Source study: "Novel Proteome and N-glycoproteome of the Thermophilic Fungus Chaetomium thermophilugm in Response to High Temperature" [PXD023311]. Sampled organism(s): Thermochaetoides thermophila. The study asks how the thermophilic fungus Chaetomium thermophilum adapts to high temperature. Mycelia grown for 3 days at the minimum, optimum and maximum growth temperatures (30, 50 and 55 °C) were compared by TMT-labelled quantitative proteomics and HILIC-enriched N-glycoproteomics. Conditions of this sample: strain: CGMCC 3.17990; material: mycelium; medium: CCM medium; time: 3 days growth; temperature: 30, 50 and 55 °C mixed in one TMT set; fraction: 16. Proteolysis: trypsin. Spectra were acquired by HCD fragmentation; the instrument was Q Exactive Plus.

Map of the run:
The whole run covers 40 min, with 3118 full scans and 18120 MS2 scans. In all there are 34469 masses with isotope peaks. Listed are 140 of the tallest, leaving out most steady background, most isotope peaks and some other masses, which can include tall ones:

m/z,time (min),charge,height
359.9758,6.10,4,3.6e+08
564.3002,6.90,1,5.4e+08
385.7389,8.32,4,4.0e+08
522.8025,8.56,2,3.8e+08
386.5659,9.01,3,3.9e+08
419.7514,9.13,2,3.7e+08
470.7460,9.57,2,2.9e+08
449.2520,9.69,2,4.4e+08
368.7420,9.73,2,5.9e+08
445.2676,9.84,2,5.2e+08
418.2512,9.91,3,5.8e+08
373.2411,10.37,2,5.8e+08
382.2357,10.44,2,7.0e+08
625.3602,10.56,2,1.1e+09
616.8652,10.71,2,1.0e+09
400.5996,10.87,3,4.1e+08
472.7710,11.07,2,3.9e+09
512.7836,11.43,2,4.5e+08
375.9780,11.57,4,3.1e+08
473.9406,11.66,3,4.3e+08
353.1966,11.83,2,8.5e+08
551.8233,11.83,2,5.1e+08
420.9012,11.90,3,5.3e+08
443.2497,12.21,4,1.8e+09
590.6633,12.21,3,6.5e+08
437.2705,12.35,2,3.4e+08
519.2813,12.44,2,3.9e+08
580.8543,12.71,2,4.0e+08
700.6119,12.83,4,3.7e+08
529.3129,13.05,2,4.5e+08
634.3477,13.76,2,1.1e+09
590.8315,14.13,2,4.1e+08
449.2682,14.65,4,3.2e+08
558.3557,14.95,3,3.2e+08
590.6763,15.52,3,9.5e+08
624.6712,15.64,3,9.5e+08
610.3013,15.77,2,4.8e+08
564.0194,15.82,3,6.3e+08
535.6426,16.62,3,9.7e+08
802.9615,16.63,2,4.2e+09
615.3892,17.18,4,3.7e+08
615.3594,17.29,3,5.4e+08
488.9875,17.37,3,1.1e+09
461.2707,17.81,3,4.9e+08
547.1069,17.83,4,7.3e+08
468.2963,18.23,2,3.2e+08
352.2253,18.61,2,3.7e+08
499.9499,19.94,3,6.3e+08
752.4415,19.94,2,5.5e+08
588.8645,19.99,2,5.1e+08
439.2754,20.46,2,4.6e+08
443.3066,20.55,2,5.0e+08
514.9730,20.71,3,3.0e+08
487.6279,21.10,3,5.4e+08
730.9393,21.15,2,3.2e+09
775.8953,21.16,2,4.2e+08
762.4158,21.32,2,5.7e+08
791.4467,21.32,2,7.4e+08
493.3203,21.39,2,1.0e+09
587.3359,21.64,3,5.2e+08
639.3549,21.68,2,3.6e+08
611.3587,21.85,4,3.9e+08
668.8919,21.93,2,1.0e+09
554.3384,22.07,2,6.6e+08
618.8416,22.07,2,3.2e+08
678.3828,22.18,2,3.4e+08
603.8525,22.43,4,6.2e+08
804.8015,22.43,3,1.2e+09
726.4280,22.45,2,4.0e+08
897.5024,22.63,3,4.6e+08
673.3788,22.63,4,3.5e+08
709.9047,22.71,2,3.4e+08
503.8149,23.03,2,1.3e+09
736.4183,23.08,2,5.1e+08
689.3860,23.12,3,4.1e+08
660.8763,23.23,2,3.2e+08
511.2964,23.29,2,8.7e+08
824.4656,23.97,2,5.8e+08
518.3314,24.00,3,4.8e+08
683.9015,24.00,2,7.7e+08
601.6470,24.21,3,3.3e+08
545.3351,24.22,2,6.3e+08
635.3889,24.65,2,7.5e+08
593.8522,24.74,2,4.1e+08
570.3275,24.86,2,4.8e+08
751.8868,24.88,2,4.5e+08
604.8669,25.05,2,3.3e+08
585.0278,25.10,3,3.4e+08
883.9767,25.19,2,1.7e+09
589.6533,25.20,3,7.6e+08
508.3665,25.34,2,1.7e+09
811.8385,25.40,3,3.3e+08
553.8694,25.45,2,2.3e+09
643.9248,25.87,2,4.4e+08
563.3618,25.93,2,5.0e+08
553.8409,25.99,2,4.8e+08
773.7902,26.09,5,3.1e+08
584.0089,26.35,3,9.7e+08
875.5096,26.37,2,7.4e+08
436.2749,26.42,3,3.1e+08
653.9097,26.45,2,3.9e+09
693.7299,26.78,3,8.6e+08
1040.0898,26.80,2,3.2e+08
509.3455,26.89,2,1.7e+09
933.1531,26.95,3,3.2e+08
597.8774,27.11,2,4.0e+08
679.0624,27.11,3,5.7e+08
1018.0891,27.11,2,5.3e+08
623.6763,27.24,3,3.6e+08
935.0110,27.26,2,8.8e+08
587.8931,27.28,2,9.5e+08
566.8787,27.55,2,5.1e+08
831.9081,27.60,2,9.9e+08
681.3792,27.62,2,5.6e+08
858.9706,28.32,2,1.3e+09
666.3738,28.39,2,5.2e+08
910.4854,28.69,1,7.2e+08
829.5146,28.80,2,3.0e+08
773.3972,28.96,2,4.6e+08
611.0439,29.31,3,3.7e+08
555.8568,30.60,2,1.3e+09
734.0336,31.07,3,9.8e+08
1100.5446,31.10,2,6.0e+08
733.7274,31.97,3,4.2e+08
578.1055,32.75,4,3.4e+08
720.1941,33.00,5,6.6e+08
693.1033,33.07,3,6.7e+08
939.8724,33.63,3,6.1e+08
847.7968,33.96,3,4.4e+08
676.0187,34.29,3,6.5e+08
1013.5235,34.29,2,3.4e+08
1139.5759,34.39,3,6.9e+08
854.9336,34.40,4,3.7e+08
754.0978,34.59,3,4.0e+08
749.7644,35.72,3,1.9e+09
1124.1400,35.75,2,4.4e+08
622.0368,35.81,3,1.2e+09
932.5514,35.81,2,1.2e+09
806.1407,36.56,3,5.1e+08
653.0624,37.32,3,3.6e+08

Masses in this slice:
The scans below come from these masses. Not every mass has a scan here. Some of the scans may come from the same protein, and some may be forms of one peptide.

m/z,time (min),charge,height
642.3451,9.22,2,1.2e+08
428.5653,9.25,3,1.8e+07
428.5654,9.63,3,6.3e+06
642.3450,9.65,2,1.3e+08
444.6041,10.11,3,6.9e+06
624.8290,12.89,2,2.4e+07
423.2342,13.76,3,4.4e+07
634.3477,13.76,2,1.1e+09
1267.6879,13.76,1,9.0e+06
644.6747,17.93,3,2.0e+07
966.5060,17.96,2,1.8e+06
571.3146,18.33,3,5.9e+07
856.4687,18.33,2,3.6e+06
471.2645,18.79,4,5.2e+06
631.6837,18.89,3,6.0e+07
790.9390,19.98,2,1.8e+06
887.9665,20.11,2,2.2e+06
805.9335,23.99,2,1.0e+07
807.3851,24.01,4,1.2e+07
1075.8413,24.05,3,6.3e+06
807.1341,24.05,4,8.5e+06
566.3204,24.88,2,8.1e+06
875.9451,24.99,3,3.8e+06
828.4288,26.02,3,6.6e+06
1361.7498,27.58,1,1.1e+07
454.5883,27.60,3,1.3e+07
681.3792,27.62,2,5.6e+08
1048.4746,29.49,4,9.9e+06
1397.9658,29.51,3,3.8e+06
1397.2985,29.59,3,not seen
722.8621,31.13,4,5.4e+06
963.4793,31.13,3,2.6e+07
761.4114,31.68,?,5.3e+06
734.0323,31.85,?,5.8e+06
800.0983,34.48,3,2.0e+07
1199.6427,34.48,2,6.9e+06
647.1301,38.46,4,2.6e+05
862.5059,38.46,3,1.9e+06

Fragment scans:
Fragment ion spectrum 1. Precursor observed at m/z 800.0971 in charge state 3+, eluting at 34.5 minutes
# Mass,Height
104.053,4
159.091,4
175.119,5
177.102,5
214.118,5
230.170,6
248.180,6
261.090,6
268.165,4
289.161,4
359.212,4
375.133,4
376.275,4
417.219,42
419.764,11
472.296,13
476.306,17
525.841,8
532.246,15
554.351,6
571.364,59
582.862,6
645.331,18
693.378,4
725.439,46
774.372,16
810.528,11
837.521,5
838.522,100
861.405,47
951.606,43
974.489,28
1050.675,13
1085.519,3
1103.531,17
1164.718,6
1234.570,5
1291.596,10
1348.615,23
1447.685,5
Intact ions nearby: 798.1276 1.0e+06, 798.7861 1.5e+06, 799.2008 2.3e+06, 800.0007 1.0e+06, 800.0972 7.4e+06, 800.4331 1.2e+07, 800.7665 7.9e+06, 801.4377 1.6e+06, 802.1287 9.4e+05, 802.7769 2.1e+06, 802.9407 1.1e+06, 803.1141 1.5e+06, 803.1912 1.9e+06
Sequence: (+229.16)-EIVPGLIVGGMELSEIDGANR
Assignment confidence: secure, 99%
From: Thiamine thiazole synthase (CTHT_0017160, G0S2G6, Chaetomium thermophilum)
Peaks accounted for: 104.05 (imm M) | 175.12 (y(1)) | 214.12 (VGG internal) | 230.17 (tag ion) | 261.09 (ME internal) | 268.17 (PGL internal) | 289.16 (y(2)) | 359.21 (b(1)) | 375.13 (GGME internal) | 417.22 (y(4)) | 472.30 (b(2)) | 532.25 (y(5)) | 571.36 (b(3)) | 645.33 (y(6)) | 725.44 (b(5)) | 774.37 (y(7)) | 810.53 (a(6)) | 838.52 (b(6)) | 861.41 (y(8)) | 951.61 (b(7)) | 974.49 (y(9)) | 1050.68 (b(8)) | 1085.52 (y(10)-H2O) | 1103.53 (y(10)) | 1164.72 (b(10)) | 1234.57 (y(11)) | 1291.60 (y(12)) | 1348.62 (y(13)) | 1447.69 (y(14))

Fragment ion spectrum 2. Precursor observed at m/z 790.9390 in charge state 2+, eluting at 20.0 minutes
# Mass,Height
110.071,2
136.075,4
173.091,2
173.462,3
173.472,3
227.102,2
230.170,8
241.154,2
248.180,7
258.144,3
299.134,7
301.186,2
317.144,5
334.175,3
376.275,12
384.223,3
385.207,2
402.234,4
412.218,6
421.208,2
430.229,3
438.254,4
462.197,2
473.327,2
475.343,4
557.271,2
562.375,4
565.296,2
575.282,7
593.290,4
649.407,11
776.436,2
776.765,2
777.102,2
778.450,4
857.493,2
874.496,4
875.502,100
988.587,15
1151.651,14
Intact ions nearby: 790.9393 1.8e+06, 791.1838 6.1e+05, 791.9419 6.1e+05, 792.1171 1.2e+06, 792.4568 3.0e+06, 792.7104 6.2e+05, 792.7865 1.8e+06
Sequence: TASGIYLPESSVK(+229.16)
Assignment confidence: secure, 99%
From: Putative mitochondrial 10 kDa heat shock protein (CTHT_0031390, G0S4L1, Chaetomium thermophilum)
Peaks accounted for: 136.08 (imm Y) | 173.09 (b(2)) | 227.10 (PE internal) | 230.17 (tag ion) | 258.14 (SGI internal) | 299.13 (b(4)-H2O) | 317.14 (b(4)) | 334.18 (GIY internal) | 376.28 (y(1)) | 402.23 (a(5)) | 412.22 (b(5)-H2O) | 421.21 (SGIY internal) | 430.23 (b(5)) | 438.25 (y(6)^2) | 475.34 (y(2)) | 562.38 (y(3)) | 565.30 (a(6)) | 575.28 (b(6)-H2O) | 593.29 (b(6)) | 649.41 (y(4)) | 778.45 (y(5)) | 857.49 (y(6)-H2O) | 875.50 (y(6)) | 988.59 (y(7)) | 1151.65 (y(8))

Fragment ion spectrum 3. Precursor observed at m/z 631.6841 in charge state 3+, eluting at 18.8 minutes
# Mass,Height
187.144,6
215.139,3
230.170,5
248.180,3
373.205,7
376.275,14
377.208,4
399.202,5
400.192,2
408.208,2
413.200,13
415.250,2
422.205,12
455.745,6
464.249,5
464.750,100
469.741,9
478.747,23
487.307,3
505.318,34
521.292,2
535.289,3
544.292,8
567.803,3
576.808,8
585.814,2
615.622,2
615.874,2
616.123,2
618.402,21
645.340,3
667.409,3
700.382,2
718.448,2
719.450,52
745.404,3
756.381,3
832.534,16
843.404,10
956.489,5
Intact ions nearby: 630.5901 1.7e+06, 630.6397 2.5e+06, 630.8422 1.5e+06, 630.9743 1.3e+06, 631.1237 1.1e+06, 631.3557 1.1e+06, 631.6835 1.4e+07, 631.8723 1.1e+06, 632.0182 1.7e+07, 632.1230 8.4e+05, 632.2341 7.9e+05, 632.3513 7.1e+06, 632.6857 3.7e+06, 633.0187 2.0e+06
Sequence: unassigned

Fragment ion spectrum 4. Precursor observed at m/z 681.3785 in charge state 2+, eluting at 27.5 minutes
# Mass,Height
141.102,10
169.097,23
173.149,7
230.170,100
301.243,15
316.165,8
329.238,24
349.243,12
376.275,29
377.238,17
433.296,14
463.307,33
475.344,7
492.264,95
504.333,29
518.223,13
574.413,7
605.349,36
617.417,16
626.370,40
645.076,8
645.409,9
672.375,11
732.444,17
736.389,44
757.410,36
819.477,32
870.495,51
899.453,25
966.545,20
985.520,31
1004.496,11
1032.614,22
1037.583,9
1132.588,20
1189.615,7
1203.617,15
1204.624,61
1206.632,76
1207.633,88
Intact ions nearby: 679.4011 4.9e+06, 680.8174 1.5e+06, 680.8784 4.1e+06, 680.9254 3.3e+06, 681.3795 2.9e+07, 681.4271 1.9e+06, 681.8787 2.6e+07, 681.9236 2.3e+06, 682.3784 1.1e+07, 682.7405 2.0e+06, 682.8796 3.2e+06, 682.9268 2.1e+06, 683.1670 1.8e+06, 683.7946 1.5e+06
Sequence: (+229.16)-FDLMYSK(+229.16)
Assignment confidence: secure, 99%
From: Tubulin alpha chain (CTHT_0015250, G0S1Y1, Chaetomium thermophilum)
Peaks accounted for: 230.17 (tag ion) | 349.24 (a(1)) | 376.28 (y(1)) | 377.24 (b(1)) | 463.31 (y(2)) | 492.26 (b(2)) | 605.35 (b(3)) | 626.37 (y(3)) | 672.38 (prec-H2O^2) | 736.39 (b(4)) | 757.41 (y(4)) | 870.50 (y(5)) | 899.45 (b(5)) | 985.52 (y(6))

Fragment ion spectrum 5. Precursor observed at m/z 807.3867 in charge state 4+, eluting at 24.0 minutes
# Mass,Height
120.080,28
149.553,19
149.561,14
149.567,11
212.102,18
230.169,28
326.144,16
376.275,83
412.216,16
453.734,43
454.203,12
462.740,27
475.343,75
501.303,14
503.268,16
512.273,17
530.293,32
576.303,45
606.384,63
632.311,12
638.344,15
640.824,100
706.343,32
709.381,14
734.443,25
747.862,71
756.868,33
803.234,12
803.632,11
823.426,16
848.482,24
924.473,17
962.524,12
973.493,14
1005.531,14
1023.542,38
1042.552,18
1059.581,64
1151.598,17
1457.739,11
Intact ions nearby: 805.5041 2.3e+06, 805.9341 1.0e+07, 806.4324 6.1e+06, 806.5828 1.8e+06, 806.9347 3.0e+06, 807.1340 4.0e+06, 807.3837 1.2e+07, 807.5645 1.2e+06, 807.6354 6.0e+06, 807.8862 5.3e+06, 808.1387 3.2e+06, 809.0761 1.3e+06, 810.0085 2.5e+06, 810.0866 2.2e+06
Sequence: (+229.16)-AAHEANTVQEMTMSC(+57.02)FEPNNQMVK(+229.16) at M+1
Assignment confidence: secure, 99%
From: Tubulin alpha chain (CTHT_0015250, G0S1Y1, Chaetomium thermophilum)
Peaks accounted for: 120.08 (imm F) | 212.10 (PN internal) | 230.17 (tag ion) | 326.14 (PNN internal) | 376.28 (y(1)) | 412.22 (b(6)^2) | 453.73 (b(7)-H2O^2) | 454.20 (PNNQ internal) | 462.74 (b(7)^2) | 475.34 (y(2)) | 503.27 (b(8)-H2O^2) | 512.27 (b(8)^2) | 530.29 (y(7)^2) | 576.30 (b(9)^2) | 606.38 (y(3)) | 632.31 (b(10)-NH3^2) | 638.34 (b(4)) | 640.82 (b(10)^2) | 706.34 (b(11)^2) | 709.38 (b(5)) | 734.44 (y(4)) | 747.86 (b(12)-H2O^2) | 756.87 (b(12)^2) | 823.43 (b(6)) | 848.48 (y(5)) | 924.47 (b(7)) | 962.52 (y(6)) | 1005.53 (b(8)-H2O) | 1023.54 (b(8)) | 1042.55 (y(7)-NH3) | 1059.58 (y(7)) | 1151.60 (b(9))

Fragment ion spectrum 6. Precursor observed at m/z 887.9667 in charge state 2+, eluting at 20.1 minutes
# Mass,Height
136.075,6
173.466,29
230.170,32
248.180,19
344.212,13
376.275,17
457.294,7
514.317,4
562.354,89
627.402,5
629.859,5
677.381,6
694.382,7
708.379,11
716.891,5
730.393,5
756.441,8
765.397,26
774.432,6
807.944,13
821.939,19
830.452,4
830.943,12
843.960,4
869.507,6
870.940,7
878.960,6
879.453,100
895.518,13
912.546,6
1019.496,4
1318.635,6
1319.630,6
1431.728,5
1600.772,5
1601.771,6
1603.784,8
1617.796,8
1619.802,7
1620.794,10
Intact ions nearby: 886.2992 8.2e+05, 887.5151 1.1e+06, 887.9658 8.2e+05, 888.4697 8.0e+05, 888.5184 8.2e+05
Sequence: (+229.16)-NLGLERPNYENLN
Assignment confidence: secure, 99%
From: Tubulin alpha chain (CTHT_0015250, G0S1Y1, Chaetomium thermophilum)
Peaks accounted for: 136.08 (imm Y) | 230.17 (tag ion) | 344.21 (b(1)) | 457.29 (b(2)) | 514.32 (b(3)) | 627.40 (b(4)) | 708.38 (b(10)^2) | 756.44 (b(5)) | 765.40 (b(11)^2) | 821.94 (b(12)^2) | 878.96 (prec-H2O^2) | 879.45 (prec-NH3^2) | 895.52 (b(6)-NH3) | 912.55 (b(6)) | 1019.50 (y(8)) | 1318.64 (y(11)) | 1319.63 (y(11) 13C) | 1431.73 (y(12))

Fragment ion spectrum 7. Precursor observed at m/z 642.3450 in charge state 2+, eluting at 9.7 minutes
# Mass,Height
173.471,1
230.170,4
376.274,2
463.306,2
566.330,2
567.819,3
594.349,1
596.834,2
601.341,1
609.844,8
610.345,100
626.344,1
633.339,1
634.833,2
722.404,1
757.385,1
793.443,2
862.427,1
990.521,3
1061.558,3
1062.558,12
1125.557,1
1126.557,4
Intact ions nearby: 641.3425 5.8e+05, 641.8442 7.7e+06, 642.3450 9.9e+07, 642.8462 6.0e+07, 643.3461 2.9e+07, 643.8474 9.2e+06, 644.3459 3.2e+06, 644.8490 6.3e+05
Sequence: (+229.16)-GGM(+15.99)AQMSK(+229.16)
Assignment confidence: probable, 90%
From: Glucanase (CTHT_0031000, G0S477, Chaetomium thermophilum)
Peaks accounted for: 230.17 (tag ion) | 376.27 (y(1)) | 463.31 (y(2)) | 594.35 (y(3)) | 610.35 (prec-CH4SO^2) | 626.34 (b(5)-CH4SO) | 633.34 (prec-H2O^2) | 722.40 (y(4)) | 757.39 (b(6)-CH4SO) | 793.44 (y(5))

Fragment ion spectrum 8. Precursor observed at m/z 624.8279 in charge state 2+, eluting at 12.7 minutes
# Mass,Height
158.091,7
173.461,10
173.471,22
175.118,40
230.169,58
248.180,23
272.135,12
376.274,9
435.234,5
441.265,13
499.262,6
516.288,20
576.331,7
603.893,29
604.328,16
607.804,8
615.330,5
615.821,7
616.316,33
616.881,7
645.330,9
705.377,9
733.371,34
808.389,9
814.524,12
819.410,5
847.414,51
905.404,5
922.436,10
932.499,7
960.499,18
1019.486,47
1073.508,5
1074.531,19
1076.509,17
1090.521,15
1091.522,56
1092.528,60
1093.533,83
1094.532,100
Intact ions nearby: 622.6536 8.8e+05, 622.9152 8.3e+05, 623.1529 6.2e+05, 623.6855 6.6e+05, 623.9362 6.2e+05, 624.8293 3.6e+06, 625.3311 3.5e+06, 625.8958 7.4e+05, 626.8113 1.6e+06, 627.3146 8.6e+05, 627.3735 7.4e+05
Sequence: (+229.16)-PNYENLNR
Assignment confidence: secure, 99%
From: Tubulin alpha chain (CTHT_0015250, G0S1Y1, Chaetomium thermophilum)
Peaks accounted for: 158.09 (y(1)-NH3) | 175.12 (y(1)) | 230.17 (tag ion) | 272.14 (y(2)-NH3) | 441.27 (b(2)) | 499.26 (y(4)-NH3) | 516.29 (y(4)) | 576.33 (a(3)) | 604.33 (b(3)) | 615.82 (prec-H2O^2) | 616.32 (prec-NH3^2) | 645.33 (y(5)) | 705.38 (a(4)) | 733.37 (b(4)) | 808.39 (y(6)) | 847.41 (b(5)) | 905.40 (y(7)-NH3) | 922.44 (y(7)) | 932.50 (a(6)) | 960.50 (b(6)) | 1074.53 (b(7))

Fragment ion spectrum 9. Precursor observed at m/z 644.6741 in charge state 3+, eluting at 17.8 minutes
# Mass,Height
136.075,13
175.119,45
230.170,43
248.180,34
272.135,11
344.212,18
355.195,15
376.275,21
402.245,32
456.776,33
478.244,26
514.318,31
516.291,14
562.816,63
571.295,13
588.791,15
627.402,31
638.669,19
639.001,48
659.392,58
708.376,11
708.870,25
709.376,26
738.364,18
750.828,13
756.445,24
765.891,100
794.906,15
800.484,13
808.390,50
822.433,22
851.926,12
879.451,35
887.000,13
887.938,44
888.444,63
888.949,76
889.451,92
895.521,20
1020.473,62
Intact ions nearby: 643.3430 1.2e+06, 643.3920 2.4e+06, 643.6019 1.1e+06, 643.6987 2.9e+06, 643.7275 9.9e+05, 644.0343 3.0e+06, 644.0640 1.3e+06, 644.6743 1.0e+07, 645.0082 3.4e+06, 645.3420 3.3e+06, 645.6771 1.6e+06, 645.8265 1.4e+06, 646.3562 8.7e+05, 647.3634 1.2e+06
Compared with scan 6, the neutral mass is about 157.08 Da heavier. Shared peaks include that scan's b(1), b(3), b(4) and b(5).
Sequence: (+229.16)-NLGLERPN(+0.98)YENLNR
Assignment confidence: secure, 99%
From: Tubulin alpha chain (CTHT_0015250, G0S1Y1, Chaetomium thermophilum)
Peaks accounted for: 136.08 (imm Y) | 175.12 (y(1)) | 230.17 (tag ion) | 272.14 (y(2)-NH3) | 344.21 (b(1)) | 402.25 (y(3)) | 456.78 (b(6)^2) | 514.32 (b(3)) | 516.29 (y(4)) | 562.82 (b(8)^2) | 588.79 (y(9)^2) | 627.40 (b(4)) | 638.67 (prec-H2O^3) | 639.00 (prec-NH3^3) | 708.87 (b(10)^2) | 709.38 (b(10)^2 13C) | 738.36 (y(12)^2) | 756.45 (b(5)) | 765.89 (b(11)^2) | 794.91 (y(13)^2) | 808.39 (y(6)) | 822.43 (b(12)^2) | 879.45 (b(13)^2) | 895.52 (b(6)-NH3) | 1020.47 (y(8))

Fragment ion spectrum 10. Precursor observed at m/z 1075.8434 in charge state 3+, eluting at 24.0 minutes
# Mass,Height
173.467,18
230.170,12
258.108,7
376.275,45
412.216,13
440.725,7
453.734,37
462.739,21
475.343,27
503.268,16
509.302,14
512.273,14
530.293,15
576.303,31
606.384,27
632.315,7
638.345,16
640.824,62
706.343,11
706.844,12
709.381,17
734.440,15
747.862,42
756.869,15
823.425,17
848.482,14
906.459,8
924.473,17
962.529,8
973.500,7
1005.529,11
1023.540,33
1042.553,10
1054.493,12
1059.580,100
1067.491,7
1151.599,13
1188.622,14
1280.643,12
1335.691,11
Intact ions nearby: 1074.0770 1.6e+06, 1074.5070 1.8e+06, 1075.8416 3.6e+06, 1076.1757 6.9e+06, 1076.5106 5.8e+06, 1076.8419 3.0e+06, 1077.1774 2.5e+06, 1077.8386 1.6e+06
Sequence: (+229.16)-AAHEANTVQEMTMSC(+57.02)FEPNNQMVK(+229.16)
Assignment confidence: secure, 99%
From: Tubulin alpha chain (CTHT_0015250, G0S1Y1, Chaetomium thermophilum)
Peaks accounted for: 230.17 (tag ion) | 258.11 (QE internal) | 376.28 (y(1)) | 412.22 (b(6)^2) | 453.73 (b(7)-H2O^2) | 462.74 (b(7)^2) | 475.34 (y(2)) | 503.27 (b(8)-H2O^2) | 509.30 (b(3)) | 512.27 (b(8)^2) | 530.29 (y(7)^2) | 576.30 (b(9)^2) | 606.38 (y(3)) | 632.32 (b(10)-NH3^2) | 638.35 (b(4)) | 640.82 (b(10)^2) | 706.34 (b(11)^2) | 706.84 (b(11)^2 13C) | 709.38 (b(5)) | 734.44 (y(4)) | 747.86 (b(12)-H2O^2) | 756.87 (b(12)^2) | 823.43 (b(6)) | 848.48 (y(5)) | 906.46 (b(7)-H2O) | 924.47 (b(7)) | 962.53 (y(6)) | 1005.53 (b(8)-H2O) | 1023.54 (b(8)) | 1042.55 (y(7)-NH3) | 1059.58 (y(7)) | 1151.60 (b(9)) | 1188.62 (y(8)) | 1280.64 (b(10)) | 1335.69 (y(9))

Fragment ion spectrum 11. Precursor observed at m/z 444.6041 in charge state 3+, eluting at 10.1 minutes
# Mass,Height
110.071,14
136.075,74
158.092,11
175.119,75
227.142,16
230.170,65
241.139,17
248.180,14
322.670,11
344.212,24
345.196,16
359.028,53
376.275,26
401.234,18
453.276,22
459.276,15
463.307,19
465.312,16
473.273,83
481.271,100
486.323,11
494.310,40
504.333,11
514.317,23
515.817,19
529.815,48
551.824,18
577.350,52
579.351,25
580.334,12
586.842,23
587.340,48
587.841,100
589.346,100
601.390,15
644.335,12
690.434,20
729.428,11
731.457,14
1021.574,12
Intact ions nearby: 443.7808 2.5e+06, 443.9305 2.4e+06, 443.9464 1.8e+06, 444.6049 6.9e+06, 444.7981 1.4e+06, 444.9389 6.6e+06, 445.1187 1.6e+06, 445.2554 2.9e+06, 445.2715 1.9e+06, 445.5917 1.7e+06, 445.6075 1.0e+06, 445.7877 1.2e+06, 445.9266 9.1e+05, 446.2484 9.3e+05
Sequence: (+229.16)-DGK(+229.16)GEIVR
Assignment confidence: uncertain, 40%
Next best: anything else - uncertain, 60%
From: Guanine nucleotide-exchange factor SEC12 (CTHT_0024240, G0S5B7, Chaetomium thermophilum), if the peptide is right
Peaks accounted for: 158.09 (y(1)-NH3) | 175.12 (y(1)) | 230.17 (tag ion) | 345.20 (b(1)) | 473.27 (b(5)^2) | 494.31 (y(7)^2) | 529.82 (b(6)^2) | 579.35 (b(7)^2)

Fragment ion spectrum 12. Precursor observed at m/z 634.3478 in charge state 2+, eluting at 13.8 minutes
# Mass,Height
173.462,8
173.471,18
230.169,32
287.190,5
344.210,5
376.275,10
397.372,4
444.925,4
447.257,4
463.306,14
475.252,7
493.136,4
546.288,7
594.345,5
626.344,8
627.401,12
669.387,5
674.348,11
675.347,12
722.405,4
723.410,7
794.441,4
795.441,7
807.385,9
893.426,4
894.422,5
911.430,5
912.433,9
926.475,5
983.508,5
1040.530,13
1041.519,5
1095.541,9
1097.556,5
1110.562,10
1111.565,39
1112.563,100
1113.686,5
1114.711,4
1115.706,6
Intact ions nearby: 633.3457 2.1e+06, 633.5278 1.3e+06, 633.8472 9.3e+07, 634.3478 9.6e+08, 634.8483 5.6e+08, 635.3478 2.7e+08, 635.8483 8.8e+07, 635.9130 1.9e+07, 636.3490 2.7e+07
Relative to scan 7, this peptide measures about 15.99 Da lighter. Shared peaks include scan 7's y(1), y(2), y(3) and y(4).
Sequence: (+229.16)-GGMAQMSK(+229.16)
Assignment confidence: secure, 99%
From: Glucanase (CTHT_0031000, G0S477, Chaetomium thermophilum)
Peaks accounted for: 230.17 (tag ion) | 287.19 (b(1)) | 344.21 (b(2)) | 376.28 (y(1)) | 447.26 (a(3)) | 463.31 (y(2)) | 475.25 (b(3)) | 546.29 (b(4)) | 594.35 (y(3)) | 674.35 (b(5)) | 722.41 (y(4))

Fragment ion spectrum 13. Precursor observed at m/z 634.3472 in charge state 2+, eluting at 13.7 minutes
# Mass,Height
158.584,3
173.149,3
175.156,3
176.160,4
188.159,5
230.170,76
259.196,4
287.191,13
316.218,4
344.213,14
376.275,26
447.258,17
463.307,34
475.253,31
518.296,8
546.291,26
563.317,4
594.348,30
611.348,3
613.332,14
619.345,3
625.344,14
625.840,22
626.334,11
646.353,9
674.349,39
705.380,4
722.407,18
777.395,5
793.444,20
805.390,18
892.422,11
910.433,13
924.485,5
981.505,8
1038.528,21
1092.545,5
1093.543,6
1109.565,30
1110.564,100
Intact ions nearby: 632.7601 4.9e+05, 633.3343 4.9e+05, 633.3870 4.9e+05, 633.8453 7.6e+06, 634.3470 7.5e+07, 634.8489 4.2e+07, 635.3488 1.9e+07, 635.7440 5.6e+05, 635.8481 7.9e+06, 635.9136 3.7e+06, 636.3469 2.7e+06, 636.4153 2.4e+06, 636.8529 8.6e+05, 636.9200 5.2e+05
The same precursor as scan 12 and at about the same time. The peaks in common include that scan's b(2), b(3), b(4), b(5), y(1), y(2), y(3) and y(4).
Sequence: (+229.16)-GGMAQMSK(+229.16)
Assignment confidence: secure, 99%
From: Glucanase (CTHT_0031000, G0S477, Chaetomium thermophilum)
Peaks accounted for: 230.17 (tag ion) | 259.20 (a(1)) | 287.19 (b(1)) | 316.22 (a(2)) | 344.21 (b(2)) | 376.28 (y(1)) | 447.26 (a(3)) | 463.31 (y(2)) | 475.25 (b(3)) | 518.30 (a(4)) | 546.29 (b(4)) | 594.35 (y(3)) | 625.34 (prec-H2O^2) | 625.84 (prec-NH3^2) | 646.35 (a(5)) | 674.35 (b(5)) | 705.38 (y(4)-NH3) | 722.41 (y(4)) | 777.40 (a(6)) | 793.44 (y(5)) | 805.39 (b(6)) | 892.42 (b(7)) | 924.49 (y(6)) | 981.51 (y(7))

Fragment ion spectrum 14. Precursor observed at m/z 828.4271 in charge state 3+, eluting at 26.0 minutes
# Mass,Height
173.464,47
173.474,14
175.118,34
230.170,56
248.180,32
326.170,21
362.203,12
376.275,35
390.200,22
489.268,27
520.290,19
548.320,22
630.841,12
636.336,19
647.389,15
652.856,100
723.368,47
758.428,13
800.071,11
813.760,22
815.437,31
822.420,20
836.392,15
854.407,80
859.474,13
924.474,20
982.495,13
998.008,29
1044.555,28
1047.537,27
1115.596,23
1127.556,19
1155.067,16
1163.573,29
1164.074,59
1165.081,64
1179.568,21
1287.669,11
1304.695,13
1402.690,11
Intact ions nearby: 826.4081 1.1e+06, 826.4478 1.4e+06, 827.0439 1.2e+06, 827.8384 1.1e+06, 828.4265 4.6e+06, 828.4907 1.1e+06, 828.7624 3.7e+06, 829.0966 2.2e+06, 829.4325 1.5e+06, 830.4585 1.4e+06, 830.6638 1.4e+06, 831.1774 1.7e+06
Sequence: (+229.16)-C(+57.02)VFSMPIDTAAGQTVRPTFR
Assignment confidence: probable, 90%
From: Guanine nucleotide-exchange factor SEC12 (CTHT_0024240, G0S5B7, Chaetomium thermophilum)
Peaks accounted for: 175.12 (y(1)) | 230.17 (tag ion) | 326.17 (PID internal) | 362.20 (a(1)) | 390.20 (b(1)) | 489.27 (b(2)) | 520.29 (y(4)) | 636.34 (b(3)) | 652.86 (y(12)^2) | 723.37 (b(4)) | 758.43 (y(6)-NH3) | 815.44 (y(15)^2) | 822.42 (prec-H2O^3) | 836.39 (b(5)-H2O) | 854.41 (b(5)) | 859.47 (y(7)-NH3) | 924.47 (y(17)^2) | 982.50 (b(16)^2) | 998.01 (y(18)^2) | 1044.56 (y(9)-NH3) | 1047.54 (y(19)^2) | 1115.60 (y(10)-NH3) | 1179.57 (b(8)) | 1287.67 (y(12)-NH3) | 1304.70 (y(12))

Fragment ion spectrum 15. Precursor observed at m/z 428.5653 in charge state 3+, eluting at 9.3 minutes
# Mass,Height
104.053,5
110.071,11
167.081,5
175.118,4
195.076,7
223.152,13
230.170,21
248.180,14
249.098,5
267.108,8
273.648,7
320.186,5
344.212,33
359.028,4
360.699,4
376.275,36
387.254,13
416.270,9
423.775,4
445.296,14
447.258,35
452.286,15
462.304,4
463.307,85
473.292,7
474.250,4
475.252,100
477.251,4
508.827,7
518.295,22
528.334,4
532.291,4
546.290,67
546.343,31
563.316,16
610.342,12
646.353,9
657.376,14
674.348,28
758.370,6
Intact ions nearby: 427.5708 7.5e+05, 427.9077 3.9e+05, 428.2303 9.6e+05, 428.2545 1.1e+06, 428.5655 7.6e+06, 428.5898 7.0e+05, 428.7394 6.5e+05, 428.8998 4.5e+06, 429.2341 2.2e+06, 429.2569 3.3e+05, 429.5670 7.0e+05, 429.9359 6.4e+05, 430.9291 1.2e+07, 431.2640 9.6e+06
Against scan 12, this peptide measures about 15.99 Da heavier. The peaks in common include scan 12's b(2), b(3), b(4), b(5), y(1) and y(2). Moved by the same mass: scan 12's y(3) to 610.34.
Sequence: (+229.16)-GGMAQM(+15.99)SK(+229.16)
Assignment confidence: secure, 99%
From: Glucanase (CTHT_0031000, G0S477, Chaetomium thermophilum)
Peaks accounted for: 104.05 (imm M) | 223.15 (y(2)-H2O^2) | 230.17 (tag ion) | 344.21 (b(2)) | 360.70 (y(4)-H2O^2) | 376.28 (y(1)) | 445.30 (y(2)-H2O) | 447.26 (a(3)) | 463.31 (y(2)) | 475.25 (b(3)) | 518.30 (a(4)) | 546.29 (b(4)) | 546.34 (y(3)-CH4SO) | 610.34 (y(3)) | 646.35 (a(5)) | 674.35 (b(5))

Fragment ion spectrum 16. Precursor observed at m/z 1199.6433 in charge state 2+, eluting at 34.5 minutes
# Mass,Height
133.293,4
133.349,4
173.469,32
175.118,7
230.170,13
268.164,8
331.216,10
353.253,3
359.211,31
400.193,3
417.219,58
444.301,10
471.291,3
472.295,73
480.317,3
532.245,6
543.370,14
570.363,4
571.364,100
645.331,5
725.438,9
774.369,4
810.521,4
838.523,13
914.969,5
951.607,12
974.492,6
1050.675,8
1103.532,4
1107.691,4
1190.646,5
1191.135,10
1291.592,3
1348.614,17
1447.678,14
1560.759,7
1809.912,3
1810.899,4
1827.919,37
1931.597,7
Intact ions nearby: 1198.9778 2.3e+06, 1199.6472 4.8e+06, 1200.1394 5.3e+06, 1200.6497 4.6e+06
The same neutral mass as scan 1, in a different charge state and at about the same time. The peaks in common include scan 1's y(5), y(6), y(7), y(9), y(10), y(12), y(13) and y(14).
Sequence: (+229.16)-EIVPGLIVGGMELSEIDGANR
Assignment confidence: secure, 99%
From: Thiamine thiazole synthase (CTHT_0017160, G0S2G6, Chaetomium thermophilum)
Peaks accounted for: 175.12 (y(1)) | 230.17 (tag ion) | 268.16 (PGL internal) | 331.22 (a(1)) | 359.21 (b(1)) | 400.19 (y(4)-NH3) | 417.22 (y(4)) | 444.30 (a(2)) | 472.30 (b(2)) | 480.32 (PGLIV internal) | 532.25 (y(5)) | 543.37 (a(3)) | 571.36 (b(3)) | 645.33 (y(6)) | 725.44 (b(5)) | 774.37 (y(7)) | 810.52 (a(6)) | 838.52 (b(6)) | 951.61 (b(7)) | 974.49 (y(9)) | 1050.68 (b(8)) | 1103.53 (y(10)) | 1107.69 (b(9)) | 1190.65 (prec-H2O^2) | 1191.14 (prec-NH3^2) | 1291.59 (y(12)) | 1348.61 (y(13)) | 1447.68 (y(14)) | 1560.76 (y(15)) | 1809.91 (y(18)-H2O) | 1810.90 (y(18)-NH3) | 1827.92 (y(18))

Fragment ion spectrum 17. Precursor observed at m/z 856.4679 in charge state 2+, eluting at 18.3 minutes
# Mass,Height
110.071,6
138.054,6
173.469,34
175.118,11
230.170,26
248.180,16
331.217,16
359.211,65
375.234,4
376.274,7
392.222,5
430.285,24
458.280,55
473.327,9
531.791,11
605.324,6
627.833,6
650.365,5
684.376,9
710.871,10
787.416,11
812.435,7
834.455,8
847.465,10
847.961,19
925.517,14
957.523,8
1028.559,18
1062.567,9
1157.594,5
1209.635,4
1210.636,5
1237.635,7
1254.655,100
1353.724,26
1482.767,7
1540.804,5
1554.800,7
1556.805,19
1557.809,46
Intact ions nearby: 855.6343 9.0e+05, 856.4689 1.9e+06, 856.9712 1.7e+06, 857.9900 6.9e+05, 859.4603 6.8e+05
Sequence: (+229.16)-EVPEAGIHFQTVR
Assignment confidence: secure, 99%
From: D-amino-acid oxidase-like protein (CTHT_0037050, G0S7P3, Chaetomium thermophilum)
Peaks accounted for: 110.07 (imm H) | 175.12 (y(1)) | 230.17 (tag ion) | 331.22 (a(1)) | 359.21 (b(1)) | 375.23 (y(3)) | 430.29 (a(2)) | 458.28 (b(2)) | 531.79 (b(8)^2) | 605.32 (b(9)^2) | 627.83 (y(11)^2) | 650.37 (y(5)) | 684.38 (b(4)) | 710.87 (b(11)-H2O^2) | 787.42 (y(6)) | 812.44 (b(6)) | 847.47 (prec-H2O^2) | 847.96 (prec-NH3^2) | 925.52 (b(7)) | 957.52 (y(8)) | 1028.56 (y(9)) | 1062.57 (b(8)) | 1157.59 (y(10)) | 1209.64 (b(9)) | 1210.64 (b(9) 13C) | 1237.64 (y(11)-NH3) | 1254.66 (y(11)) | 1353.72 (y(12))

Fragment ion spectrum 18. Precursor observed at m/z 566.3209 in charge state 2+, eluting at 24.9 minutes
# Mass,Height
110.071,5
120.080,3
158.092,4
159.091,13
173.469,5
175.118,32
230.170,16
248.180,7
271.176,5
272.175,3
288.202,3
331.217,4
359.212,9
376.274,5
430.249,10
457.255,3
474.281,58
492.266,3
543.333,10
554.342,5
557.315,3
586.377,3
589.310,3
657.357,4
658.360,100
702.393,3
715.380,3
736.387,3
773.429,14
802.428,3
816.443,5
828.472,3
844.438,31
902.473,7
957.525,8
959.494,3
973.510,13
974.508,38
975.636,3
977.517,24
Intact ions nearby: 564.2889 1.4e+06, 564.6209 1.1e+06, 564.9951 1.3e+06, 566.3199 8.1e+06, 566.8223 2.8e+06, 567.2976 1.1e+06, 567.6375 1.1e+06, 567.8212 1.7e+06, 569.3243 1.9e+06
Sequence: (+229.16)-EAIDWIR
Assignment confidence: secure, 99%
From: Putative ADP-ribosylation factor (CTHT_0027500, G0S756, Chaetomium thermophilum)
Peaks accounted for: 158.09 (y(1)-NH3) | 159.09 (imm W) | 175.12 (y(1)) | 230.17 (tag ion) | 271.18 (y(2)-NH3) | 288.20 (y(2)) | 331.22 (a(1)) | 359.21 (b(1)) | 430.25 (b(2)) | 457.26 (y(3)-NH3) | 474.28 (y(3)) | 543.33 (b(3)) | 557.32 (prec-H2O^2) | 589.31 (y(4)) | 658.36 (b(4)) | 702.39 (y(5)) | 773.43 (y(6)) | 816.44 (a(5)) | 844.44 (b(5)) | 957.53 (b(6))

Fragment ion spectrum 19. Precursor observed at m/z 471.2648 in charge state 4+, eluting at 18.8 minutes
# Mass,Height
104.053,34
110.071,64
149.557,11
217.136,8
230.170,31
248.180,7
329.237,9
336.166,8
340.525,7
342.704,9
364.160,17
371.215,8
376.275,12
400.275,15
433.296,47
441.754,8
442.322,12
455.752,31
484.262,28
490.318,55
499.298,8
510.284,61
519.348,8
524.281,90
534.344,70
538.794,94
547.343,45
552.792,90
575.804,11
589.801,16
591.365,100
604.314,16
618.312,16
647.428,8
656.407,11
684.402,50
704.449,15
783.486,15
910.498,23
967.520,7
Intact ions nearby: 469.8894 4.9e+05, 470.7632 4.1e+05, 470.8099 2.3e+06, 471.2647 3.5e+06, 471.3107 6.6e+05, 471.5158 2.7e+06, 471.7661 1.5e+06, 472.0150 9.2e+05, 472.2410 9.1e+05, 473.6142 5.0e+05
Sequence: (+229.16)-GLFHPEH(+57.02)MITGK(+229.16)
Assignment confidence: uncertain, 55%
Next best: (+229.16)-GLFHPEHM(+57.02)ITGK(+229.16) - outside chance, 10%; (+229.16)-GLFHPE(+57.02)HMITGK(+229.16) - outside chance, 5%; anything else - outside chance, 30%
The site of the modification is ambiguous.
From: Tubulin alpha chain (CTHT_0015250, G0S1Y1, Chaetomium thermophilum), if the peptide is right
Peaks accounted for, assuming the first: 104.05 (imm M) | 110.07 (imm H) | 230.17 (tag ion) | 342.70 (b(4)^2) | 364.16 (HPE internal) | 376.28 (y(1)) | 400.28 (b(2)) | 433.30 (y(2)) | 455.75 (b(6)^2) | 519.35 (a(3)) | 534.34 (y(3)) | 547.34 (b(3)) | 552.79 (b(7)^2) | 618.31 (b(8)^2) | 647.43 (y(4)) | 656.41 (a(4)) | 684.40 (b(4)) | 910.50 (b(6))

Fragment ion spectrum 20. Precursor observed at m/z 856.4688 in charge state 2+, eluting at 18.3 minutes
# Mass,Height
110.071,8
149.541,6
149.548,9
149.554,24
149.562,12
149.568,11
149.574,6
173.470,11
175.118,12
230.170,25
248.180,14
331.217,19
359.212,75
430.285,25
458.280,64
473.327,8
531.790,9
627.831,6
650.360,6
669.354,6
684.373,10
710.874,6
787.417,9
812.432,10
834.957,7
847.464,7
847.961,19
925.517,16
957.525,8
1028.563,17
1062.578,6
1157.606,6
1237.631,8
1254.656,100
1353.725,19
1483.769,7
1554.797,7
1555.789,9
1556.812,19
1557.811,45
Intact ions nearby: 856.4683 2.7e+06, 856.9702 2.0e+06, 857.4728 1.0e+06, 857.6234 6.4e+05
Same precursor as scan 17 and at about the same time. Shared peaks include that scan's y(5), y(6), y(8), y(9), y(10), y(11), y(11)^2 and y(12).
Sequence: (+229.16)-EVPEAGIHFQTVR
Assignment confidence: secure, 99%
From: D-amino-acid oxidase-like protein (CTHT_0037050, G0S7P3, Chaetomium thermophilum)
Peaks accounted for: 110.07 (imm H) | 175.12 (y(1)) | 230.17 (tag ion) | 331.22 (a(1)) | 359.21 (b(1)) | 430.29 (a(2)) | 458.28 (b(2)) | 531.79 (b(8)^2) | 627.83 (y(11)^2) | 650.36 (y(5)) | 669.35 (b(10)^2) | 684.37 (b(4)) | 710.87 (b(11)-H2O^2) | 787.42 (y(6)) | 812.43 (b(6)) | 847.46 (prec-H2O^2) | 847.96 (prec-NH3^2) | 925.52 (b(7)) | 957.53 (y(8)) | 1028.56 (y(9)) | 1062.58 (b(8)) | 1157.61 (y(10)) | 1237.63 (y(11)-NH3) | 1254.66 (y(11)) | 1353.73 (y(12))

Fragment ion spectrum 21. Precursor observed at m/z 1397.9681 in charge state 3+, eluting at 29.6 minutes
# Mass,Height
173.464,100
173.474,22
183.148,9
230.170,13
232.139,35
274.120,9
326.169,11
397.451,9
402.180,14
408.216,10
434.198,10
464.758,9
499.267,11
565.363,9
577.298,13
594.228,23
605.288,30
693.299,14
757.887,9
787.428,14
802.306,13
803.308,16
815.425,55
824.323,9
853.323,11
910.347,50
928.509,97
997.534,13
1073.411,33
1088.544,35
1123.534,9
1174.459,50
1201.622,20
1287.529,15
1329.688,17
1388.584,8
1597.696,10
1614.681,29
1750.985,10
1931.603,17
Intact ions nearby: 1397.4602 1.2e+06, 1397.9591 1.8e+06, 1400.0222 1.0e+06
Sequence: (+229.16)-TNC(+57.02)PIIC(+57.02)LQTTVGSPIDNSC(+57.02)DPETLTYGC(+57.02)VC(+57.02)SDGR at M+2
Assignment confidence: probable, 95%
From: DUF7707 domain-containing protein (CTHT_0056530, G0SCA5, Chaetomium thermophilum)
Peaks accounted for: 230.17 (tag ion) | 232.14 (y(2)) | 274.12 (IC(+57.02) internal) | 326.17 (PID internal) | 402.18 (C(+57.02)LQ internal) | 434.20 (y(4)) | 577.30 (a(3)) | 594.23 (y(5)) | 605.29 (b(3)) | 693.30 (y(6)) | 787.43 (a(5)) | 815.43 (b(5)) | 853.32 (y(7)) | 910.35 (y(8)) | 928.51 (b(6)) | 1073.41 (y(9)) | 1088.54 (b(7)) | 1174.46 (y(10)) | 1201.62 (b(8)) | 1287.53 (y(11)) | 1329.69 (b(9)) | 1388.58 (y(12)) | 1614.68 (y(14))

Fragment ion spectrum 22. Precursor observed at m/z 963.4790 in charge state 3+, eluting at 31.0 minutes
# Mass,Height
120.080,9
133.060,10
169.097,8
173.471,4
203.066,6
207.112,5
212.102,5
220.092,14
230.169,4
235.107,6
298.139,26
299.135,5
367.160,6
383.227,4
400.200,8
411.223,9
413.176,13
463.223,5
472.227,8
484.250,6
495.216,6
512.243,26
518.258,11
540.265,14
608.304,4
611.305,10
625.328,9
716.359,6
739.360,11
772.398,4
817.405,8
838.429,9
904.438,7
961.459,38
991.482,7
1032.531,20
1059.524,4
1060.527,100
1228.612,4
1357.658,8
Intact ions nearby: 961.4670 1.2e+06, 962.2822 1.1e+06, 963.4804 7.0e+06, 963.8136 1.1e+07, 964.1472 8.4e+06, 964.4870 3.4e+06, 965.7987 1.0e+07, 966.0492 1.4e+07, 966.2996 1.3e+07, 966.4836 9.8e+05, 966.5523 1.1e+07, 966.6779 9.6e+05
Sequence: (+229.16)-GAC(+57.02)PTTSGVPAEIEAQVPNSNVIFSN
Assignment confidence: probable, 90%
From: Glucanase (CTHT_0031000, G0S477, Chaetomium thermophilum)
Peaks accounted for: 120.08 (imm F) | 133.06 (y(1)) | 169.10 (PA internal) | 203.07 (y(2)-NH3) | 207.11 (FS-CO internal) | 212.10 (PN internal) | 220.09 (y(2)) | 230.17 (tag ion) | 235.11 (FS internal) | 298.14 (PAE internal) | 299.14 (PNS internal) | 367.16 (y(3)) | 411.22 (PAEI internal) | 413.18 (PNSN internal) | 463.22 (y(4)-NH3) | 512.24 (PNSNV internal) | 518.26 (b(3)) | 540.27 (PAEIE internal) | 611.31 (PAEIEA internal) | 625.33 (PNSNVI internal) | 716.36 (b(5)) | 817.41 (b(6)) | 904.44 (b(7)) | 961.46 (b(8)) | 991.48 (y(9)) | 1032.53 (a(9)) | 1060.53 (b(9)) | 1228.61 (b(11)) | 1357.66 (b(12))

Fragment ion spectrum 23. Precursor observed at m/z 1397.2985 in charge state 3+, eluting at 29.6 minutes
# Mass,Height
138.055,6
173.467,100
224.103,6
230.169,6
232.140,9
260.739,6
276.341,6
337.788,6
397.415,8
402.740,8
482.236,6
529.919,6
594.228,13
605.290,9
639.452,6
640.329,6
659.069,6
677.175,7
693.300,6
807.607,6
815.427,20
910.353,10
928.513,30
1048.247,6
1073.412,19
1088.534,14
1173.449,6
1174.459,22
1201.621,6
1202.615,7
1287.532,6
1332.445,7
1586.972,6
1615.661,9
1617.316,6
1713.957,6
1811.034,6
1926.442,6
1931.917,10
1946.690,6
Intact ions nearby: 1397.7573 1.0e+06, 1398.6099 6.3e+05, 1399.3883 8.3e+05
Sequence: (+229.16)-TNC(+57.02)PIIC(+57.02)LQTTVGSPIDNSC(+57.02)DPETLTYGC(+57.02)VC(+57.02)SDGR
Assignment confidence: probable, 90%
From: DUF7707 domain-containing protein (CTHT_0056530, G0SCA5, Chaetomium thermophilum)
Peaks accounted for: 230.17 (tag ion) | 232.14 (y(2)) | 594.23 (y(5)) | 605.29 (b(3)) | 693.30 (y(6)) | 815.43 (b(5)) | 910.35 (y(8)) | 928.51 (b(6)) | 1073.41 (y(9)) | 1088.53 (b(7)) | 1174.46 (y(10)) | 1201.62 (b(8)) | 1202.62 (b(8) 13C) | 1287.53 (y(11))

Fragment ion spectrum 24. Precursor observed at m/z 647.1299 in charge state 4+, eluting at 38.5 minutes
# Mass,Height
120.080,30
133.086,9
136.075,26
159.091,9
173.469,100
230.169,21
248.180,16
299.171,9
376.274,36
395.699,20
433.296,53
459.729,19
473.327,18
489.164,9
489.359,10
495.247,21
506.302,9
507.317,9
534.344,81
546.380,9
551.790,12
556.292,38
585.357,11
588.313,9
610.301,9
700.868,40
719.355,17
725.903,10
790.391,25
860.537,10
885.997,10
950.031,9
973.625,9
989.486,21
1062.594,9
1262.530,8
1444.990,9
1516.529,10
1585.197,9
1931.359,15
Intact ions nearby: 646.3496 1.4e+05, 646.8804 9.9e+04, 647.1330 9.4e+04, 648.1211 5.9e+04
Sequence: (+229.16)-DPNYAQAIANLLVLNVITGK(+229.16)
Assignment confidence: probable, 90%
From: Coatomer subunit epsilon (CTHT_0052450, G0SDN9, Chaetomium thermophilum)
Peaks accounted for: 136.08 (imm Y) | 230.17 (tag ion) | 299.17 (IAN internal) | 376.27 (y(1)) | 433.30 (y(2)) | 534.34 (y(3)) | 556.29 (b(3)) | 719.36 (b(4)) | 790.39 (b(5)) | 860.54 (y(6)) | 973.63 (y(7)) | 989.49 (b(7))

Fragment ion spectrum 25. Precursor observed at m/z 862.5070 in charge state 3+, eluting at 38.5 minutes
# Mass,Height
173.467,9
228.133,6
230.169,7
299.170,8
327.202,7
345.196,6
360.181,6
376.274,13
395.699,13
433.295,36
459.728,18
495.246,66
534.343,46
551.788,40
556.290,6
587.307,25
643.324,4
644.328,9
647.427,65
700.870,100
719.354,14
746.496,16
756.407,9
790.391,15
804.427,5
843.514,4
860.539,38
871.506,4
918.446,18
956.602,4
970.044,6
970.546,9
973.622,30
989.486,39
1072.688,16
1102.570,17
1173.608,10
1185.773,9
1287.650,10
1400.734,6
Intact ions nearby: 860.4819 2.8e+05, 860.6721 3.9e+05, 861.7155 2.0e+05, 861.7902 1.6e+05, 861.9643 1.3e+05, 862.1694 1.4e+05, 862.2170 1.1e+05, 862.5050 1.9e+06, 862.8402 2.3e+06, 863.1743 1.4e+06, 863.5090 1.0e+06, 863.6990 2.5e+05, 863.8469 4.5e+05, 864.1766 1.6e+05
Same neutral mass as scan 24, at another charge and at about the same time. Recurring here: that scan's b(4), b(5), b(7), y(1), y(2), y(3), y(6) and y(7).
Sequence: (+229.16)-DPNYAQAIANLLVLNVITGK(+229.16)
Assignment confidence: secure, 99%
From: Coatomer subunit epsilon (CTHT_0052450, G0SDN9, Chaetomium thermophilum)
Peaks accounted for: 228.13 (NL internal) | 230.17 (tag ion) | 299.17 (IAN internal) | 327.20 (VLN internal) | 345.20 (b(1)) | 376.27 (y(1)) | 433.30 (y(2)) | 534.34 (y(3)) | 556.29 (b(3)) | 647.43 (y(4)) | 719.35 (b(4)) | 746.50 (y(5)) | 790.39 (b(5)) | 843.51 (y(6)-NH3) | 860.54 (y(6)) | 918.45 (b(6)) | 956.60 (y(7)-NH3) | 973.62 (y(7)) | 989.49 (b(7)) | 1072.69 (y(8)) | 1102.57 (b(8)) | 1173.61 (b(9)) | 1185.77 (y(9)) | 1287.65 (b(10)) | 1400.73 (b(11))

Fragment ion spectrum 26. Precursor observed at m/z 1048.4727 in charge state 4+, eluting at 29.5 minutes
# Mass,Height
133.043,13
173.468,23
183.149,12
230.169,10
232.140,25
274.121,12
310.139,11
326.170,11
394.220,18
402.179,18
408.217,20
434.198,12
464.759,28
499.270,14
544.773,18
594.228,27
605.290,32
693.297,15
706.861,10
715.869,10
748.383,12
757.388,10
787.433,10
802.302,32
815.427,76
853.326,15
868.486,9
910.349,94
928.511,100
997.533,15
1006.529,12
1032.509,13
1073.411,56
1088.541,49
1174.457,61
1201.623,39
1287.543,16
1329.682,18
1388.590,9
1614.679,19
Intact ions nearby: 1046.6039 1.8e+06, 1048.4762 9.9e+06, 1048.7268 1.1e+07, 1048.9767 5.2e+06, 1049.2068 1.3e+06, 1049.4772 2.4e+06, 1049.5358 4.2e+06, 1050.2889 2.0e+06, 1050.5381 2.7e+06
Sequence: (+229.16)-TNC(+57.02)PIIC(+57.02)LQTTVGSPIDNSC(+57.02)DPETLTYGC(+57.02)VC(+57.02)SDGR at M+1
Assignment confidence: probable, 85%
Next best: (+229.16)-TNC(+57.02)PIIC(+57.02)LQTTVGSPIDN(+0.98)SC(+57.02)DPETLTYGC(+57.02)VC(+57.02)SDGR - outside chance, 15%
A deamidated peptide is hard to tell from a heavier isotope of the unmodified one.
From: DUF7707 domain-containing protein (CTHT_0056530, G0SCA5, Chaetomium thermophilum)
Peaks accounted for, assuming the first: 133.04 (imm C(cam)) | 230.17 (tag ion) | 232.14 (y(2)) | 274.12 (IC(+57.02) internal) | 326.17 (PID internal) | 402.18 (C(+57.02)LQ internal) | 434.20 (y(4)) | 594.23 (y(5)) | 605.29 (b(3)) | 693.30 (y(6)) | 787.43 (a(5)) | 815.43 (b(5)) | 853.33 (y(7)) | 910.35 (y(8)) | 928.51 (b(6)) | 1073.41 (y(9)) | 1088.54 (b(7)) | 1174.46 (y(10)) | 1201.62 (b(8)) | 1287.54 (y(11)) | 1329.68 (b(9)) | 1388.59 (y(12)) | 1614.68 (y(14))

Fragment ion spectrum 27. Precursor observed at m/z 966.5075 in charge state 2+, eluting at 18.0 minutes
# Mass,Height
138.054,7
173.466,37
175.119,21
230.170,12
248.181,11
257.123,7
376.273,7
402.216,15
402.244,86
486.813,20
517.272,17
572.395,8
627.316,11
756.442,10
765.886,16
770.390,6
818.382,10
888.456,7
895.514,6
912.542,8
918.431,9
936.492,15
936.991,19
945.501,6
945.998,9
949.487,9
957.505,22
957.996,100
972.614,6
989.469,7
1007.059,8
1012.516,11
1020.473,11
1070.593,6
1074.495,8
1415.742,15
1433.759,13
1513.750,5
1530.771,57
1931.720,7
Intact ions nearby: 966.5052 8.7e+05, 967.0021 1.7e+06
The same neutral mass as scan 9, at another charge and at about the same time. A modification may sit on another residue here, which would move the fragments between the two sites. Shared peaks include scan 9's b(5), b(11)^2, y(1), y(3) and y(8).
Sequence: (+229.16)-NLGLERPNYEN(+0.98)LNR
Assignment confidence: favoured, 80%
Next best: anything else - outside chance, 20%
From: Tubulin alpha chain (CTHT_0015250, G0S1Y1, Chaetomium thermophilum), if the peptide is right
Peaks accounted for: 175.12 (y(1)) | 230.17 (tag ion) | 402.24 (y(3)) | 517.27 (y(4)) | 756.44 (b(5)) | 765.89 (b(11)^2) | 895.51 (b(6)-NH3) | 912.54 (b(6)) | 957.51 (prec-H2O^2) | 958.00 (prec-NH3^2) | 1020.47 (y(8)) | 1415.74 (b(10)) | 1513.75 (b(11)-NH3) | 1530.77 (b(11))

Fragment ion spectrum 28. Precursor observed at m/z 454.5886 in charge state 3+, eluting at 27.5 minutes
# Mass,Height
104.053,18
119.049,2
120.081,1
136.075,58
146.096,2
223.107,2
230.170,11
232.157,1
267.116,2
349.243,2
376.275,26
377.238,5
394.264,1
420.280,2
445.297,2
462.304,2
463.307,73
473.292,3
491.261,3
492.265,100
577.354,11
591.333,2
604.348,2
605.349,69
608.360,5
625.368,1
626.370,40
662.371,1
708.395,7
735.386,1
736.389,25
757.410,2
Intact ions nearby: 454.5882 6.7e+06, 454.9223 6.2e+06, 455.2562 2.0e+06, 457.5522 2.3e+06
The same neutral mass as scan 4, in a different charge state and at about the same time. Shared peaks include scan 4's b(1), b(2), b(3), b(4), y(1), y(2), y(3) and y(4).
Sequence: (+229.16)-FDLMYSK(+229.16)
Assignment confidence: secure, 99%
From: Tubulin alpha chain (CTHT_0015250, G0S1Y1, Chaetomium thermophilum)
Peaks accounted for: 104.05 (imm M) | 120.08 (imm F) | 136.08 (imm Y) | 230.17 (tag ion) | 232.16 (y(2)^2) | 349.24 (a(1)) | 376.28 (y(1)) | 377.24 (b(1)) | 445.30 (y(2)-H2O) | 463.31 (y(2)) | 492.27 (b(2)) | 577.35 (a(3)) | 605.35 (b(3)) | 608.36 (y(3)-H2O) | 626.37 (y(3)) | 708.40 (a(4)) | 736.39 (b(4)) | 757.41 (y(4))

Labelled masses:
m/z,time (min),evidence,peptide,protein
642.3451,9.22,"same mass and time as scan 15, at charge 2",(+229.16)-GGMAQM(+15.99)SK(+229.16),Glucanase (G0S477)
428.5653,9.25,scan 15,(+229.16)-GGMAQM(+15.99)SK(+229.16),Glucanase (G0S477)
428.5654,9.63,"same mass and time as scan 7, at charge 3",(+229.16)-GGM(+15.99)AQMSK(+229.16),Glucanase (G0S477)
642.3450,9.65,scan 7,(+229.16)-GGM(+15.99)AQMSK(+229.16),Glucanase (G0S477)
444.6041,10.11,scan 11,(+229.16)-DGK(+229.16)GEIVR (only a guess),"Guanine nucleotide-exchange factor SEC12 (G0S5B7), if the peptide is right"
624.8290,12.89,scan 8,(+229.16)-PNYENLNR,Tubulin alpha chain (G0S1Y1)
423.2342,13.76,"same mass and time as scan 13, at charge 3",(+229.16)-GGMAQMSK(+229.16),Glucanase (G0S477)
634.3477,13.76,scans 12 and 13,(+229.16)-GGMAQMSK(+229.16),Glucanase (G0S477)
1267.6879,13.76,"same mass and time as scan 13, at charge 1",(+229.16)-GGMAQMSK(+229.16),Glucanase (G0S477)
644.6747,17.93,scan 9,(+229.16)-NLGLERPN(+0.98)YENLNR,Tubulin alpha chain (G0S1Y1)
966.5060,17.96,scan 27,(+229.16)-NLGLERPNYEN(+0.98)LNR (uncertain),"Tubulin alpha chain (G0S1Y1), if the peptide is right"
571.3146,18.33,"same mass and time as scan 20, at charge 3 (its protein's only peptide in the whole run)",(+229.16)-EVPEAGIHFQTVR,D-amino-acid oxidase-like protein (G0S7P3) (rests on one peptide)
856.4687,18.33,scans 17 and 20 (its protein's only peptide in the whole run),(+229.16)-EVPEAGIHFQTVR,D-amino-acid oxidase-like protein (G0S7P3) (rests on one peptide)
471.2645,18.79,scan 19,(+229.16)-GLFHPEH(+57.02)MITGK(+229.16) (uncertain),"Tubulin alpha chain (G0S1Y1), if the peptide is right"
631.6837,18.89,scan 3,unlabelled,-
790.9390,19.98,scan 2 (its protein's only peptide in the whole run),TASGIYLPESSVK(+229.16),Putative mitochondrial 10 kDa heat shock protein (G0S4L1) (rests on one peptide)
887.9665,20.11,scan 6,(+229.16)-NLGLERPNYENLN,Tubulin alpha chain (G0S1Y1)
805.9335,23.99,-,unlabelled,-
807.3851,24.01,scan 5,(+229.16)-AAHEANTVQEMTMSC(+57.02)FEPNNQMVK(+229.16) at M+1,Tubulin alpha chain (G0S1Y1)
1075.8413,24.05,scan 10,(+229.16)-AAHEANTVQEMTMSC(+57.02)FEPNNQMVK(+229.16),Tubulin alpha chain (G0S1Y1)
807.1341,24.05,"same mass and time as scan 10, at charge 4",(+229.16)-AAHEANTVQEMTMSC(+57.02)FEPNNQMVK(+229.16),Tubulin alpha chain (G0S1Y1)
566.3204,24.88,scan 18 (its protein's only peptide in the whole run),(+229.16)-EAIDWIR,Putative ADP-ribosylation factor (G0S756) (rests on one peptide)
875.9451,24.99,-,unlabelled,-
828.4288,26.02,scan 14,(+229.16)-C(+57.02)VFSMPIDTAAGQTVRPTFR,Guanine nucleotide-exchange factor SEC12 (G0S5B7)
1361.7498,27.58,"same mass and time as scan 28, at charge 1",(+229.16)-FDLMYSK(+229.16),Tubulin alpha chain (G0S1Y1)
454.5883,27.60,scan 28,(+229.16)-FDLMYSK(+229.16),Tubulin alpha chain (G0S1Y1)
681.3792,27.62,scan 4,(+229.16)-FDLMYSK(+229.16),Tubulin alpha chain (G0S1Y1)
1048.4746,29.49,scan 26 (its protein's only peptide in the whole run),(+229.16)-TNC(+57.02)PIIC(+57.02)LQTTVGSPIDNSC(+57.02)DPETLTYGC(+57.02)VC(+57.02)SDGR at M+1,DUF7707 domain-containing protein (G0SCA5) (rests on one peptide)
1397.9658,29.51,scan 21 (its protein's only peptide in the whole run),(+229.16)-TNC(+57.02)PIIC(+57.02)LQTTVGSPIDNSC(+57.02)DPETLTYGC(+57.02)VC(+57.02)SDGR at M+2,DUF7707 domain-containing protein (G0SCA5) (rests on one peptide)
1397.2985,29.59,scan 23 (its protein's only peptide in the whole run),(+229.16)-TNC(+57.02)PIIC(+57.02)LQTTVGSPIDNSC(+57.02)DPETLTYGC(+57.02)VC(+57.02)SDGR,DUF7707 domain-containing protein (G0SCA5) (rests on one peptide)
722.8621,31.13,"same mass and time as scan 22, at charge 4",(+229.16)-GAC(+57.02)PTTSGVPAEIEAQVPNSNVIFSN,Glucanase (G0S477)
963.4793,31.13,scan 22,(+229.16)-GAC(+57.02)PTTSGVPAEIEAQVPNSNVIFSN,Glucanase (G0S477)
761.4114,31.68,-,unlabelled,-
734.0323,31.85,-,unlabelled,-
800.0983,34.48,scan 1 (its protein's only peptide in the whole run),(+229.16)-EIVPGLIVGGMELSEIDGANR,Thiamine thiazole synthase (G0S2G6) (rests on one peptide)
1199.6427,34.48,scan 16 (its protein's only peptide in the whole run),(+229.16)-EIVPGLIVGGMELSEIDGANR,Thiamine thiazole synthase (G0S2G6) (rests on one peptide)
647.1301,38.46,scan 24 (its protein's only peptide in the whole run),(+229.16)-DPNYAQAIANLLVLNVITGK(+229.16),Coatomer subunit epsilon (G0SDN9) (rests on one peptide)
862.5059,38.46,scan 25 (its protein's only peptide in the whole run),(+229.16)-DPNYAQAIANLLVLNVITGK(+229.16),Coatomer subunit epsilon (G0SDN9) (rests on one peptide)

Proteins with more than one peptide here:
- Scans 4, 5, 6, 8, 9, 10 and 28: 5 peptides of Tubulin alpha chain (CTHT_0015250, G0S1Y1, Chaetomium thermophilum). These scans cover residues 216-229, 281-304 and 395-401 of its 449 residues. Scans 19 and 27 may belong here too.
- Scans 7, 12, 13, 15 and 22: 2 peptides of Glucanase (CTHT_0031000, G0S477, Chaetomium thermophilum). These scans cover residues 370-377 and 417-442 of its 530 residues.